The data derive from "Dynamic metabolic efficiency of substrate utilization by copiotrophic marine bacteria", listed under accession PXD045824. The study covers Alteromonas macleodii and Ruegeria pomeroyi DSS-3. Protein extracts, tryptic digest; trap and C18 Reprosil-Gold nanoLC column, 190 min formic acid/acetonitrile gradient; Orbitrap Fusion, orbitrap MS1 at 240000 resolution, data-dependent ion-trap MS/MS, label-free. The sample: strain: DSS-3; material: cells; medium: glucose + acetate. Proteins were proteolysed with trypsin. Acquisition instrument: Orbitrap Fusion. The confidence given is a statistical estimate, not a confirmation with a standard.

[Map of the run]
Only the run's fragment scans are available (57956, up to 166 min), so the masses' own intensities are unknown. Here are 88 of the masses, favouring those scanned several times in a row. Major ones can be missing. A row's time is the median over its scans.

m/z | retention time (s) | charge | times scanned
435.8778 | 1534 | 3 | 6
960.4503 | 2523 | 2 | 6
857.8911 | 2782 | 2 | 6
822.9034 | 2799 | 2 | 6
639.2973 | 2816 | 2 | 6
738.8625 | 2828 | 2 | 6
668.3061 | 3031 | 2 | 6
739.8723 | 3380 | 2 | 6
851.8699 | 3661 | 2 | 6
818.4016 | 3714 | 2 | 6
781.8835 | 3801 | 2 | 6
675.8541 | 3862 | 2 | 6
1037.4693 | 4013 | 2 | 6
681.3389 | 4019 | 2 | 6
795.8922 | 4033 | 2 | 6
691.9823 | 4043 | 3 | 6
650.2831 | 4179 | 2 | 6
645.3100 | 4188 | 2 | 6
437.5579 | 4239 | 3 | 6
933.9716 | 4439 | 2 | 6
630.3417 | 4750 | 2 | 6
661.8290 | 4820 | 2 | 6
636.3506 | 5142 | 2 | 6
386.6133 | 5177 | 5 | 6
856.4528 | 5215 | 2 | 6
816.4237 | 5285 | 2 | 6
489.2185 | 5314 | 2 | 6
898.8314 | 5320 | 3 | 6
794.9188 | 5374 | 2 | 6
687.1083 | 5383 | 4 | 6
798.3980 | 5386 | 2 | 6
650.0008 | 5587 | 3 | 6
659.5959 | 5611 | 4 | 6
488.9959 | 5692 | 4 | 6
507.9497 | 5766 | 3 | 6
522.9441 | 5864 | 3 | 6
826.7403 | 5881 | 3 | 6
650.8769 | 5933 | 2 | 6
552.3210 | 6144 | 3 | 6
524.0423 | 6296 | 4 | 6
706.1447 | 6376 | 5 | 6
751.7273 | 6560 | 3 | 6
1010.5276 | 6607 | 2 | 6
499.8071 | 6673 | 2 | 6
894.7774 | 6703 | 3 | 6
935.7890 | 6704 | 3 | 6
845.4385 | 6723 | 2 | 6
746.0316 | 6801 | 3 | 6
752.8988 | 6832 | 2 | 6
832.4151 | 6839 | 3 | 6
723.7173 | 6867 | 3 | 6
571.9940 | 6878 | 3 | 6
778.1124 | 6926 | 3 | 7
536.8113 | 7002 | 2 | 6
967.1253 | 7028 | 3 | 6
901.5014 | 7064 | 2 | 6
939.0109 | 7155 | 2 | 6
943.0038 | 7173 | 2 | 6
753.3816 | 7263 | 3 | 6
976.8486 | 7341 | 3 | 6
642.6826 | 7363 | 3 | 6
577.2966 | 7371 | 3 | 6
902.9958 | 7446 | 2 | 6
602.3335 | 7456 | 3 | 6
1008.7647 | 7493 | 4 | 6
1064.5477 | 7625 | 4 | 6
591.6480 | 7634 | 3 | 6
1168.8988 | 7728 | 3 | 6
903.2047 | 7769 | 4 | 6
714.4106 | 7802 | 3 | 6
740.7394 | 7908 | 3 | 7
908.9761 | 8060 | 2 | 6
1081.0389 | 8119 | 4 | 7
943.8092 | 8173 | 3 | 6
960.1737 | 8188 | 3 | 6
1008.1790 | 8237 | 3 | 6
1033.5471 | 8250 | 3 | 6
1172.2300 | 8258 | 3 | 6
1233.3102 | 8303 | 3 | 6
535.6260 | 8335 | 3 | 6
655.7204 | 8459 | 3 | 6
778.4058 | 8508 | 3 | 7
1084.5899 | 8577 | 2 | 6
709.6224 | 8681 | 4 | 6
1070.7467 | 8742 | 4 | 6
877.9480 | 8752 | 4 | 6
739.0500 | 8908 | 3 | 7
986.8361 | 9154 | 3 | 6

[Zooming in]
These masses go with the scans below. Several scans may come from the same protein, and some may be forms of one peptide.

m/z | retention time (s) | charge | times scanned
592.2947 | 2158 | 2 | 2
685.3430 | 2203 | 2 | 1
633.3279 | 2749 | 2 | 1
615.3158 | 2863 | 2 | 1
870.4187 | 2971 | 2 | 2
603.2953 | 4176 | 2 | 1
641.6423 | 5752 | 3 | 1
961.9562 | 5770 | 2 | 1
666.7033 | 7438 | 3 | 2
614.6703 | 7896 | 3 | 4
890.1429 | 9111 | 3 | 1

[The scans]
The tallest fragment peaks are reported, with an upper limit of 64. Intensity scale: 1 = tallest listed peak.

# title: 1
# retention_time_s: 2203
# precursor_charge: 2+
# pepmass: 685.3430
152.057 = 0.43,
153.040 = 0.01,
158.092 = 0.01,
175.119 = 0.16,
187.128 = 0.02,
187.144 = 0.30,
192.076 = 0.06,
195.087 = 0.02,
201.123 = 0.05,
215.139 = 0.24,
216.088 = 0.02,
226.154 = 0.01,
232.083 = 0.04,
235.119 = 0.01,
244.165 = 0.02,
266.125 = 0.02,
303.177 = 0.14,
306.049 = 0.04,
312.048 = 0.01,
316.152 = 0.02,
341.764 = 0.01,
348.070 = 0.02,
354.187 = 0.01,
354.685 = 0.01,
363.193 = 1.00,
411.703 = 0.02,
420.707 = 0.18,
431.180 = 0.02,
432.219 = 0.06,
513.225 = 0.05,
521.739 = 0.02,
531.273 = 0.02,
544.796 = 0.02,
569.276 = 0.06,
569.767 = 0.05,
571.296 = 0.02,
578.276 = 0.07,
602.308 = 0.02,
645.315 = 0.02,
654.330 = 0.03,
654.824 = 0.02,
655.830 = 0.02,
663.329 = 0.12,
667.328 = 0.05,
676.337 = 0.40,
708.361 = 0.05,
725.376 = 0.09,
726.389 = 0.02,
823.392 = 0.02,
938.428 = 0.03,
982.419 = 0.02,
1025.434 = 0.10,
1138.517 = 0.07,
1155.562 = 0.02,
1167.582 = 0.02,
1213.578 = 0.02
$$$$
Explained peaks: {"y1": 175.119, "y3": 303.177, "y4": 432.219, "y6": 725.376, "y6++": 363.193, "y7++": 420.707, "y9++": 521.739, "y10++": 578.276, "b2": 215.139, "b6": 645.315, "y1-NH3": 158.092, "y5-NH3": 571.296, "y6-H2O++": 354.187, "y6-NH3++": 354.685, "y7-H2O++": 411.703, "y9-NH3": 1025.434, "y9-NH3++": 513.225, "y10-NH3": 1138.517, "y10-H2O++": 569.276, "y10-NH3++": 569.767, "a2": 187.144, "precursor-H2O++": 676.337, "internal LS": 201.123, "internal LSD": 316.152, "internal LSDD": 431.180}
Leading candidate: TLLSDDHREGAR (prob. 0.99)

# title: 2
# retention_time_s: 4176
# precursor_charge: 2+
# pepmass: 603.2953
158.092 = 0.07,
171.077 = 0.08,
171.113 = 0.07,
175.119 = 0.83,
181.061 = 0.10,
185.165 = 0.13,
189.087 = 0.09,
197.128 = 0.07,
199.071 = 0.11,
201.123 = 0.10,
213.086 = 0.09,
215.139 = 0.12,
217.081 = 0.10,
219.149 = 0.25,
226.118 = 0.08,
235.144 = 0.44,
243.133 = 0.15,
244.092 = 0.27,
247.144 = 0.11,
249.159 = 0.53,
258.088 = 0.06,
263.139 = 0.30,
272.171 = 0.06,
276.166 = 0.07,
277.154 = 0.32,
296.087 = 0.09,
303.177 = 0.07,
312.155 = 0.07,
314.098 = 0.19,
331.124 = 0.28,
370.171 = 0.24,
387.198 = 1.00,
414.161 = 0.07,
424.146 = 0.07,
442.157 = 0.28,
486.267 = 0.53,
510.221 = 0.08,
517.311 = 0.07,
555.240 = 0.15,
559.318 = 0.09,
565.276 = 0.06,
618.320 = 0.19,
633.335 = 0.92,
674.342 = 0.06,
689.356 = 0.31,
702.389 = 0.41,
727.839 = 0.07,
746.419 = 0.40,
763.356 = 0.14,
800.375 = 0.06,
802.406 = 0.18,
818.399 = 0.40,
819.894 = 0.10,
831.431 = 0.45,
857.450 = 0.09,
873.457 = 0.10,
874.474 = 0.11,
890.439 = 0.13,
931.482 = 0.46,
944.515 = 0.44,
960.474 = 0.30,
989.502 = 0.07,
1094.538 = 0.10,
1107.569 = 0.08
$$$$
Explained peaks: {"y1": 175.119, "y3": 387.198, "y4": 486.267, "y5": 633.335, "y6": 746.419, "y7": 874.474, "y8": 989.502, "b2": 217.081, "y1-NH3": 158.092, "y3-NH3": 370.171, "y7-NH3": 857.450, "b2-H2O": 199.071, "b3-H2O": 314.098, "b4-H2O": 442.157, "b5-H2O": 555.240, "a2": 189.087, "internal VPD": 312.155, "internal SDQ": 331.124}
Leading candidate: ESDQLFVPDR (prob. 0.99)

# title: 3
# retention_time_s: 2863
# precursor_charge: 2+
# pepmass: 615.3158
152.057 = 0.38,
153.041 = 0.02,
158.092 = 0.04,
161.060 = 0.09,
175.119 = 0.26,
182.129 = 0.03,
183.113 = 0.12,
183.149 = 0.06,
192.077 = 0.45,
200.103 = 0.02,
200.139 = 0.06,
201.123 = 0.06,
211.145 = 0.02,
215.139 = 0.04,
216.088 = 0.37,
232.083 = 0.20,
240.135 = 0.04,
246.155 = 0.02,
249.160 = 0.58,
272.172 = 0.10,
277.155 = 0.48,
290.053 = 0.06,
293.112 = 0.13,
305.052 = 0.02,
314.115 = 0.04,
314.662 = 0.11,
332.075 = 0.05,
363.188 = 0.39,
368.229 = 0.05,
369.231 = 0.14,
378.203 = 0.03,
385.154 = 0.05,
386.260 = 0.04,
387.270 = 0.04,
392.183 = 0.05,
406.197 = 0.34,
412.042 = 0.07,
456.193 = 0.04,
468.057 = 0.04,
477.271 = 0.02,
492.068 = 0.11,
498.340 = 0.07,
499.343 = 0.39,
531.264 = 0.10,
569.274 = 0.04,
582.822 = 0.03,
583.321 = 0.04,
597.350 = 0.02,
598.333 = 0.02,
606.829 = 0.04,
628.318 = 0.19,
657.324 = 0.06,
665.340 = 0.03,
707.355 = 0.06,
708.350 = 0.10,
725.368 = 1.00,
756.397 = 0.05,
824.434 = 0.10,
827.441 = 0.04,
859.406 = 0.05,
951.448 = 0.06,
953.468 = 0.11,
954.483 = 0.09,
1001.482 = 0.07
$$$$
Explained peaks: {"y1": 175.119, "y6": 531.264, "y7": 628.318, "y7++": 314.662, "y8": 725.368, "y8++": 363.188, "y9": 824.434, "b2": 277.155, "b3": 406.197, "b7": 756.397, "y1-NH3": 158.092, "y8-NH3": 708.350, "a2": 249.160, "a3": 378.203, "internal YE": 293.112, "internal YEV": 392.183}
Leading candidate: IYEVPPGGQGGR (prob. 0.99)

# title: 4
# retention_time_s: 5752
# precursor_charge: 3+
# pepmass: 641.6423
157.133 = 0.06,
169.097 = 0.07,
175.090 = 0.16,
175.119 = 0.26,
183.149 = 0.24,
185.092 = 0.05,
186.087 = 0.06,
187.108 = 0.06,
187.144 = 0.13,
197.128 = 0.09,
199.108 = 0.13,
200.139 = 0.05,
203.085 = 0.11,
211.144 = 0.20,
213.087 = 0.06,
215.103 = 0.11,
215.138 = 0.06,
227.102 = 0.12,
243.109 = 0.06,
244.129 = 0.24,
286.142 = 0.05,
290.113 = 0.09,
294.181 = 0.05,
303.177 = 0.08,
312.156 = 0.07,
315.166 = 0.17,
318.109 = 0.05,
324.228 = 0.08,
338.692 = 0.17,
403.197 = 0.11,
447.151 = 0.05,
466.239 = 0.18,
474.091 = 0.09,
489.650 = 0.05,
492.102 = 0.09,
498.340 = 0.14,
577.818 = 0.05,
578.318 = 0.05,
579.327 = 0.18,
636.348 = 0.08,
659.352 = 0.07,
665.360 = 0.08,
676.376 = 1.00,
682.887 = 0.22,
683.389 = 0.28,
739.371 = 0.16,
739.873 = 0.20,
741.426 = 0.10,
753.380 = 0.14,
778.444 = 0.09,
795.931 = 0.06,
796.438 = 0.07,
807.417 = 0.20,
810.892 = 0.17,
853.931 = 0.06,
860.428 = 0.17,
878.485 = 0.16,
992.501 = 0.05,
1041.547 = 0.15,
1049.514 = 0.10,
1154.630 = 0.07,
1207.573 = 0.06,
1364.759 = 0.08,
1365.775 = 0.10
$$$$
Explained peaks: {"y1": 175.119, "y2": 303.177, "y3": 466.239, "y4": 579.327, "y5": 676.376, "y5++": 338.692, "y6": 807.417, "y8": 992.501, "y9": 1049.514, "b3": 244.129, "b4": 315.166, "y5-NH3": 659.352, "internal GGQ": 243.109, "internal N(-17.03)GY": 318.109, "internal N(-17.03)GYE": 447.151}
Leading candidate: SGVAIN(-17.03)GYEGGQMPLYQR (prob. 0.70)

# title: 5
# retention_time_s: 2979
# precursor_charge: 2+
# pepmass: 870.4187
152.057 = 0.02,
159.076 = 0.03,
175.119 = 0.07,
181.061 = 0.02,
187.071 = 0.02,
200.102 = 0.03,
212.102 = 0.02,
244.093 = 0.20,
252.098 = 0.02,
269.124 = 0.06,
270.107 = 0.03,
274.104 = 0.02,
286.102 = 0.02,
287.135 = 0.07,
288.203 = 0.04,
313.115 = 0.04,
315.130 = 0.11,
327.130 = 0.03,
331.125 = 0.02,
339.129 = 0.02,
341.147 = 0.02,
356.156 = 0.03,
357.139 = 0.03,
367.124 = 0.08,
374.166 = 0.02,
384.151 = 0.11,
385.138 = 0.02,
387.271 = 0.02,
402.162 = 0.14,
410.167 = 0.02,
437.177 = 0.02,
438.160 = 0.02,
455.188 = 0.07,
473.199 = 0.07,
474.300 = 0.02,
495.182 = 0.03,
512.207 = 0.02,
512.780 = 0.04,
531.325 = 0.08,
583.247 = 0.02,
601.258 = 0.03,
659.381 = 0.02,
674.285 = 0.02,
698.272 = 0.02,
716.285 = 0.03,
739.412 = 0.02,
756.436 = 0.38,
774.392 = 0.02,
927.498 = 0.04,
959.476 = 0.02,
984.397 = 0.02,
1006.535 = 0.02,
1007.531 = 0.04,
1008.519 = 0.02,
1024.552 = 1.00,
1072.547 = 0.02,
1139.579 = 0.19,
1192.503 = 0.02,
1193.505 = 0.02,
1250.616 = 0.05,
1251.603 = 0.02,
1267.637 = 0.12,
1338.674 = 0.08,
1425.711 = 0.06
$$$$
Explained peaks: {"y1": 175.119, "y2": 288.203, "y3": 387.271, "y4": 474.300, "y5": 531.325, "y6": 659.381, "y7": 756.436, "y9": 927.498, "y10": 1024.552, "y10++": 512.780, "y11": 1139.579, "y12": 1267.637, "y13": 1338.674, "y14": 1425.711, "b3": 244.093, "b4": 315.130, "b5": 402.162, "b6": 473.199, "b7": 601.258, "b8": 716.285, "b11": 984.397, "y7-NH3": 739.412, "y10-H2O": 1006.535, "y10-NH3": 1007.531, "y12-NH3": 1250.616, "b5-H2O": 384.151, "b6-H2O": 455.188, "b7-H2O": 583.247, "b8-H2O": 698.272, "a4": 287.135, "a5": 374.166, "internal AS": 159.076, "internal AD": 187.071, "internal AQ": 200.102, "internal NP": 212.102, "internal PGN": 269.124, "internal DPG": 270.107, "internal DAS": 274.104, "internal QDP": 341.147}
Leading candidate: GADASAQDPGNPQGSVIR (prob. 0.99)

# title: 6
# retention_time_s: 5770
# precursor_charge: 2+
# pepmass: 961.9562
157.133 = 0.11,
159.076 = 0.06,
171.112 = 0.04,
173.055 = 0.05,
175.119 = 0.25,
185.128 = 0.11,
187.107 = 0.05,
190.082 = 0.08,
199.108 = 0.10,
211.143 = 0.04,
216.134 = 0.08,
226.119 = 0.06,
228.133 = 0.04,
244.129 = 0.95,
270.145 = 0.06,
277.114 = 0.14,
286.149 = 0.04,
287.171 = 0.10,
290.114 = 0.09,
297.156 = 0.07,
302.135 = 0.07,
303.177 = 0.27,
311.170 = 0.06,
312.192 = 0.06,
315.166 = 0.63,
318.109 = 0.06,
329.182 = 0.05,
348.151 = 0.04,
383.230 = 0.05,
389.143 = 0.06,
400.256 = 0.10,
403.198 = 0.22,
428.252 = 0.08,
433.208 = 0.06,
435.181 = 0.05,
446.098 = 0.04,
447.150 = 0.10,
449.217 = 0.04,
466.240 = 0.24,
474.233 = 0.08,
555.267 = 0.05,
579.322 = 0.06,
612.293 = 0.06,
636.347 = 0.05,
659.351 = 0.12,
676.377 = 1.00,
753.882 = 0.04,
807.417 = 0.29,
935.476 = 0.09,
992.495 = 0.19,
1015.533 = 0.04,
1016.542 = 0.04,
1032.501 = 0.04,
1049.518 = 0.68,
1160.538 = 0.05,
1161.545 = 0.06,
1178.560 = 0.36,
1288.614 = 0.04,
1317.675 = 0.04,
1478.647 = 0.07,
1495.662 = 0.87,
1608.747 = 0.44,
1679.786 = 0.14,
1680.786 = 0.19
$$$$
Explained peaks: {"y1": 175.119, "y2": 303.177, "y3": 466.240, "y4": 579.322, "y5": 676.377, "y6": 807.417, "y7": 935.476, "y8": 992.495, "y9": 1049.518, "y10": 1178.560, "y13": 1495.662, "y14": 1608.747, "y15": 1679.786, "b3": 244.129, "b4": 315.166, "b5": 428.252, "y2-NH3": 286.149, "y3-NH3": 449.217, "y5-NH3": 659.351, "y9-NH3": 1032.501, "y13-NH3": 1478.647, "b3-H2O": 226.119, "b4-H2O": 297.156, "a3": 216.134, "a4": 287.171, "a5": 400.256, "internal AI-CO": 157.133, "internal VA": 171.112, "internal AI": 185.128, "internal PL": 211.143, "internal GVA": 228.133, "internal N(-17.03)GY": 318.109, "internal N(-17.03)GYE": 447.150, "y15 iso1": 1680.786}
Leading candidate: SGVAIN(-17.03)GYEGGQMPLYQR (prob. 0.70)

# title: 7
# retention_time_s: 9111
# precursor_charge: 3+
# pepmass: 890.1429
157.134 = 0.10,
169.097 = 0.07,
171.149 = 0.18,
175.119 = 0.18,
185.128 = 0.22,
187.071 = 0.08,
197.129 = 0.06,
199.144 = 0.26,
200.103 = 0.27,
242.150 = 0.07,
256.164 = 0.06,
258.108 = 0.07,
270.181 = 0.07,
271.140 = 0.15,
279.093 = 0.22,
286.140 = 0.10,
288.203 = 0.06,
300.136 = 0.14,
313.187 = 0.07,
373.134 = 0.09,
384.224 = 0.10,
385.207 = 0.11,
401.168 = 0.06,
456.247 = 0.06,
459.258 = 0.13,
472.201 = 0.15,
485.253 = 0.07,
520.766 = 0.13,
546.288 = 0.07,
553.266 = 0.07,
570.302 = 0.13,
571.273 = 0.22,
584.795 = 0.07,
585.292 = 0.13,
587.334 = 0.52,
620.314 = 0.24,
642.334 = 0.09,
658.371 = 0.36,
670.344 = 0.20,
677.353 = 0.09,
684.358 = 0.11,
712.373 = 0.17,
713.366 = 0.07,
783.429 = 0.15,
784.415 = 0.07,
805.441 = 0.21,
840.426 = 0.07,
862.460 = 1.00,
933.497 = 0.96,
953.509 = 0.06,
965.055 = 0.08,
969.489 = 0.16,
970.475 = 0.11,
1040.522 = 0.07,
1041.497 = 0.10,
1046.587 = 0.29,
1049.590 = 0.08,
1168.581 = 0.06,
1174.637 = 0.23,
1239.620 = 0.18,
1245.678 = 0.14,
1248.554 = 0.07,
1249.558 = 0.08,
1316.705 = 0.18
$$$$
Explained peaks: {"y1": 175.119, "y2": 288.203, "y5": 587.334, "y6": 658.371, "y7": 805.441, "y8": 862.460, "y9": 933.497, "y10": 1046.587, "y11": 1174.637, "y12": 1245.678, "y13": 1316.705, "y21++": 1049.590, "b2": 199.144, "b3": 270.181, "b4": 385.207, "b5": 456.247, "b6": 571.273, "b7": 670.344, "b8": 783.429, "b10": 969.489, "b11": 1040.522, "b12": 1168.581, "b13": 1239.620, "y5-NH3": 570.302, "b6-H2O": 553.266, "a2": 171.149, "internal AL-CO": 157.134, "internal AP": 169.097, "internal AL": 185.128, "internal AD": 187.071, "internal AQ": 200.103, "internal QI": 242.150, "internal ALA": 256.164, "internal ADA": 258.108, "internal AQA": 271.140, "internal VAD": 286.140, "internal APM": 300.136, "internal QAL": 313.187, "internal ADAD": 373.134, "internal AQAL": 384.224, "internal DADV": 401.168}
Leading candidate: VVADADVLGEAQALAAQIAGFAPMALR (prob. 0.99)

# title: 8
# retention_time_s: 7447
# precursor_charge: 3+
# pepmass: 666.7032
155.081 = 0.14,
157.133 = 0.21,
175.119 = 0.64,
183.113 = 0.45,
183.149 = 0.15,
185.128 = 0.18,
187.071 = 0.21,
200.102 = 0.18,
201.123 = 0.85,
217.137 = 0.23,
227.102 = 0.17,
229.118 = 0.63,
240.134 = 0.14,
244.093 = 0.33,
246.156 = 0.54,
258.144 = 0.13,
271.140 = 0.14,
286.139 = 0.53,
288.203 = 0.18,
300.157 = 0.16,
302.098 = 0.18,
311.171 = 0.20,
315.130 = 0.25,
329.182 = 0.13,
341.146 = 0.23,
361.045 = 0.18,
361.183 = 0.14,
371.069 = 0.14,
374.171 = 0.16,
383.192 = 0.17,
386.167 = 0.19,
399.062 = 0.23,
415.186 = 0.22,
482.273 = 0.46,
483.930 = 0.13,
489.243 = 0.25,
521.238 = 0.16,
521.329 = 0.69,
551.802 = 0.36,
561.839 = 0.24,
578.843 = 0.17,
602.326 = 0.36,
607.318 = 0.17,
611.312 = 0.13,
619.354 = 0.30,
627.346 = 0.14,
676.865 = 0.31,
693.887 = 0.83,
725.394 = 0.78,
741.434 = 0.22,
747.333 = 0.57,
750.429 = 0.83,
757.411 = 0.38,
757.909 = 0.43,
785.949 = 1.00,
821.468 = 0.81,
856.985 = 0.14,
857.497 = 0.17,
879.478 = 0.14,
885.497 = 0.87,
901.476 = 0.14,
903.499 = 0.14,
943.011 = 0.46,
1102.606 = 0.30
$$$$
Explained peaks: {"y1": 175.119, "y10++": 521.329, "y11++": 578.843, "y13++": 693.887, "y14++": 750.429, "y15++": 785.949, "y16++": 821.468, "y17++": 856.985, "y18++": 885.497, "y19++": 943.011, "b2": 229.118, "b3": 286.139, "y7-NH3": 741.434, "b19-H2O++": 903.499, "a2": 201.123, "a3": 258.144, "internal AI-CO": 157.133, "internal AI": 185.128, "internal DA": 187.071, "internal GAA": 200.102, "internal DGA": 244.093, "internal GAAA": 271.140, "internal DAL": 300.157, "internal DGAA": 315.130, "internal ASGL": 329.182}
Leading candidate: LDGAAAITEDALVASGLVRR (prob. 0.99)

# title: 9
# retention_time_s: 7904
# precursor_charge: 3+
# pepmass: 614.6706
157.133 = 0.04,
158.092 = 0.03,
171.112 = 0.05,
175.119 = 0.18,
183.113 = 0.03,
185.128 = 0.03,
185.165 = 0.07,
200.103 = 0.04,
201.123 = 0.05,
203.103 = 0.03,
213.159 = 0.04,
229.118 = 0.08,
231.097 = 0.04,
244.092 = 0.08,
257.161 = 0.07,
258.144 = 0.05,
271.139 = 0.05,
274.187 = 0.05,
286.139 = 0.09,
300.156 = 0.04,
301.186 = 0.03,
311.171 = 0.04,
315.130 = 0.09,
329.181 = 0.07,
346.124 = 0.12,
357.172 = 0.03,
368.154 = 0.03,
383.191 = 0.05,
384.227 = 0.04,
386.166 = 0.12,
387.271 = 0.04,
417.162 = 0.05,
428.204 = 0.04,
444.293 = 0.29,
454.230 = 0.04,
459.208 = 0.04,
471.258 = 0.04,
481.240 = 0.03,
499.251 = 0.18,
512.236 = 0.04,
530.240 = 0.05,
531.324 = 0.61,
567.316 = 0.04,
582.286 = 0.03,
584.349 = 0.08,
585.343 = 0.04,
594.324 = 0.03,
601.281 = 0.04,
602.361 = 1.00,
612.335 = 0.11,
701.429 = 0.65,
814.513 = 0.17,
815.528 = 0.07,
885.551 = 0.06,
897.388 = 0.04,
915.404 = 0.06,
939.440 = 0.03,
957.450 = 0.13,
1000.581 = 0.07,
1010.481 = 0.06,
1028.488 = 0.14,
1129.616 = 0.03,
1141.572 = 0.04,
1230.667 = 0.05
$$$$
Compared with scan 8, the neutral mass is about 156.10 Da lighter. Shared peaks include scan 8's b2, b3 and y1.
Explained peaks: {"y1": 175.119, "y2": 274.187, "y3": 387.271, "y4": 444.293, "y5": 531.324, "y6": 602.361, "y7": 701.429, "y8": 814.513, "y9": 885.551, "y10": 1000.581, "y11": 1129.616, "y12": 1230.667, "b2": 229.118, "b3": 286.139, "b4": 357.172, "b6": 499.251, "b7": 612.335, "b10": 957.450, "b11": 1028.488, "b12": 1141.572, "y1-NH3": 158.092, "y2-NH3": 257.161, "y6-H2O": 584.349, "b6-H2O": 481.240, "b7-H2O": 594.324, "b10-H2O": 939.440, "b11-H2O": 1010.481, "a2": 201.123, "a3": 258.144, "a4": 329.181, "a6": 471.258, "internal AI-CO": 157.133, "internal VA": 171.112, "internal AI": 185.128, "internal LV-CO": 185.165, "internal GAA": 200.103, "internal TE-CO": 203.103, "internal LV": 213.159, "internal TE": 231.097, "internal DGA": 244.092, "internal GAAA": 271.139, "internal DAL": 300.156, "internal DGAA": 315.130, "internal TED": 346.124, "internal TEDA": 417.162, "internal ITED": 459.208}
Leading candidate: LDGAAAITEDALVASGLVR (prob. 0.99)

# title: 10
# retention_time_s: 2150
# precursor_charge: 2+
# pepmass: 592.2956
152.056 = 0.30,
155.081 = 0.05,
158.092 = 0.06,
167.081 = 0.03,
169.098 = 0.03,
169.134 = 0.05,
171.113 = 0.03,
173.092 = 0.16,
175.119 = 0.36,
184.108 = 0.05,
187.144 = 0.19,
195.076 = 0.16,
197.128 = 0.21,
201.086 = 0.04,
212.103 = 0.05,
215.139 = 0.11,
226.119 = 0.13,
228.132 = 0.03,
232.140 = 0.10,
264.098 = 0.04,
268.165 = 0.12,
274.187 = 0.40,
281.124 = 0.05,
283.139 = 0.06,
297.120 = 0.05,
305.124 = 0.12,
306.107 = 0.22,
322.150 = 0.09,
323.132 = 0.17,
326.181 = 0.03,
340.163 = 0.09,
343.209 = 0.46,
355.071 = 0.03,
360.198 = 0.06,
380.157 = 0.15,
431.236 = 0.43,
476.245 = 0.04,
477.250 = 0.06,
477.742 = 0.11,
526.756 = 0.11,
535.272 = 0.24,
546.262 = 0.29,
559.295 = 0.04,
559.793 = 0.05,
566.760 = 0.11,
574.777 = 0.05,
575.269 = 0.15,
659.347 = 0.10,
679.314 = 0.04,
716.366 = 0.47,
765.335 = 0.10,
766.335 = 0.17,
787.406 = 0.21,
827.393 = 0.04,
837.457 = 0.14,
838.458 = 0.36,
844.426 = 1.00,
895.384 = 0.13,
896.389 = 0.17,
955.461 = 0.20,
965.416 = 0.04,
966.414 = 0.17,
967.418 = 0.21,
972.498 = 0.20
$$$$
Explained peaks: {"y1": 175.119, "y2": 232.140, "y3": 360.198, "y4": 431.236, "y5": 546.262, "y6": 659.347, "y7": 716.366, "y8": 787.406, "y9": 844.426, "y11++": 535.272, "b2": 212.103, "b3": 340.163, "y1-NH3": 158.092, "y9-NH3": 827.393, "y10-NH3": 955.461, "y10-H2O++": 477.742, "y11-NH3++": 526.756, "b2-NH3": 195.076, "b3-H2O": 322.150, "b3-NH3": 323.132, "b4-NH3": 380.157, "a2": 184.108, "internal GL": 171.113, "internal PQ": 226.119, "internal PQG": 283.139}
Leading candidate: NPQGAGLDAQGR (prob. 0.99)

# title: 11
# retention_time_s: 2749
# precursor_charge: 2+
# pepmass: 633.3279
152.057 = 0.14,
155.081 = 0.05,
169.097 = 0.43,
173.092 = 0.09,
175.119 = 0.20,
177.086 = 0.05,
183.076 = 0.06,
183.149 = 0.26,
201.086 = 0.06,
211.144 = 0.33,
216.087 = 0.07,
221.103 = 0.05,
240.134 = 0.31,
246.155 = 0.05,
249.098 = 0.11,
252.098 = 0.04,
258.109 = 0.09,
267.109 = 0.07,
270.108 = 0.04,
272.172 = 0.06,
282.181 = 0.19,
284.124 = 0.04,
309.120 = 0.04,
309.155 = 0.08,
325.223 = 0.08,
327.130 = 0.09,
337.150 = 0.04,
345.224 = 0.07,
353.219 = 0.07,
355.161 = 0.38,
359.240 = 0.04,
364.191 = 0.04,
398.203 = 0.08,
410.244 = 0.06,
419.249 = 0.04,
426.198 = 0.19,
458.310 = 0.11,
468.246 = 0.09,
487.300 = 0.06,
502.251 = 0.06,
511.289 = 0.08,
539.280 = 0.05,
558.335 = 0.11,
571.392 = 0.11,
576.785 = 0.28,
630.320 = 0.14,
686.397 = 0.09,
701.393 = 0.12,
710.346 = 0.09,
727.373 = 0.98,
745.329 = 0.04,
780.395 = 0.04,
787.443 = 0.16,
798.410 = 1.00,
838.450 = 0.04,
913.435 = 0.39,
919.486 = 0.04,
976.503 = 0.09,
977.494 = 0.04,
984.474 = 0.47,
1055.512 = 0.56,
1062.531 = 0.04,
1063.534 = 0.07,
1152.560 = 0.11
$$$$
Explained peaks: {"y2": 177.086, "y6": 630.320, "y7": 727.373, "y7++": 364.191, "y8": 798.410, "y9": 913.435, "y10": 984.474, "y11": 1055.512, "y12": 1152.560, "y12++": 576.785, "b2": 211.144, "b3": 282.181, "b4": 353.219, "b5": 468.246, "b6": 539.280, "y7-NH3": 710.346, "y8-H2O": 780.395, "a2": 183.149, "a4": 325.223, "a6": 511.289, "internal PA": 169.097, "internal PAA": 240.134, "internal AAD": 258.109, "internal DAP": 284.124, "internal PAAD": 355.161, "internal PAADA": 426.198}
Leading candidate: LPAADAPPRAETG (prob. 0.99)
Further peaks fit a co-eluting peptide: EASGMTQAQLAR, charge 2, m/z 631.81; its peaks: y1 175.119, b2 201.086, y2 246.155, y3 359.240, y4 487.300, y5 558.335, y6 686.397, y7 787.443, y10 1062.531

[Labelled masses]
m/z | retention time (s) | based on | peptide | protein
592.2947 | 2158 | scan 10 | NPQGAGLDAQGR | Glucose/Sorbosone dehydrogenase domain-containing protein (Q5LS30)
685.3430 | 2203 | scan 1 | TLLSDDHREGAR | Enoyl-CoA hydratase/isomerase family protein (Q5LRZ9)
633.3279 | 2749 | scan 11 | LPAADAPPRAETG | Na/Pi-cotransporter family protein (Q5LWZ6)
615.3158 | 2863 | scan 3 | IYEVPPGGQGGR | Glucose/Sorbosone dehydrogenase domain-containing protein (Q5LS30)
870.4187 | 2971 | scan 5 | GADASAQDPGNPQGSVIR | Glucose/Sorbosone dehydrogenase domain-containing protein (Q5LS30)
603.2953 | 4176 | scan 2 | ESDQLFVPDR | Na/Pi-cotransporter family protein (Q5LWZ6)
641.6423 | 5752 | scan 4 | SGVAIN(-17.03)GYEGGQMPLYQR (uncertain) | rplO, if the peptide is right
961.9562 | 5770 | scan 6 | SGVAIN(-17.03)GYEGGQMPLYQR (uncertain) | rplO, if the peptide is right
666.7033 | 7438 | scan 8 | LDGAAAITEDALVASGLVRR | rplO
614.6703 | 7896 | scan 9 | LDGAAAITEDALVASGLVR | rplO
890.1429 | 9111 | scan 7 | VVADADVLGEAQALAAQIAGFAPMALR | Enoyl-CoA hydratase/isomerase family protein (Q5LRZ9)

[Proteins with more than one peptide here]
- Scans 1 and 7: 2 peptides of Enoyl-CoA hydratase/isomerase family protein (SPO1971, Q5LRZ9). These scans cover residues 196-222 and 250-261 of its 274 residues.
- Scans 2 and 11: 2 peptides of Na/Pi-cotransporter family protein (SPO0209, Q5LWZ6). These scans cover residues 347-356 and 552-564 of its 564 residues.
- Scans 3, 5 and 10: 3 peptides of Glucose/Sorbosone dehydrogenase domain-containing protein (SPO1940, Q5LS30). These scans cover residues 140-151, 173-190 and 220-231 of its 370 residues.
- Scans 8 and 9: 2 peptides of Large ribosomal subunit protein uL15 (rplO, Q5LW38). These scans cover residues 90-109 of its 157 residues. Scans 4 and 6 may belong here too.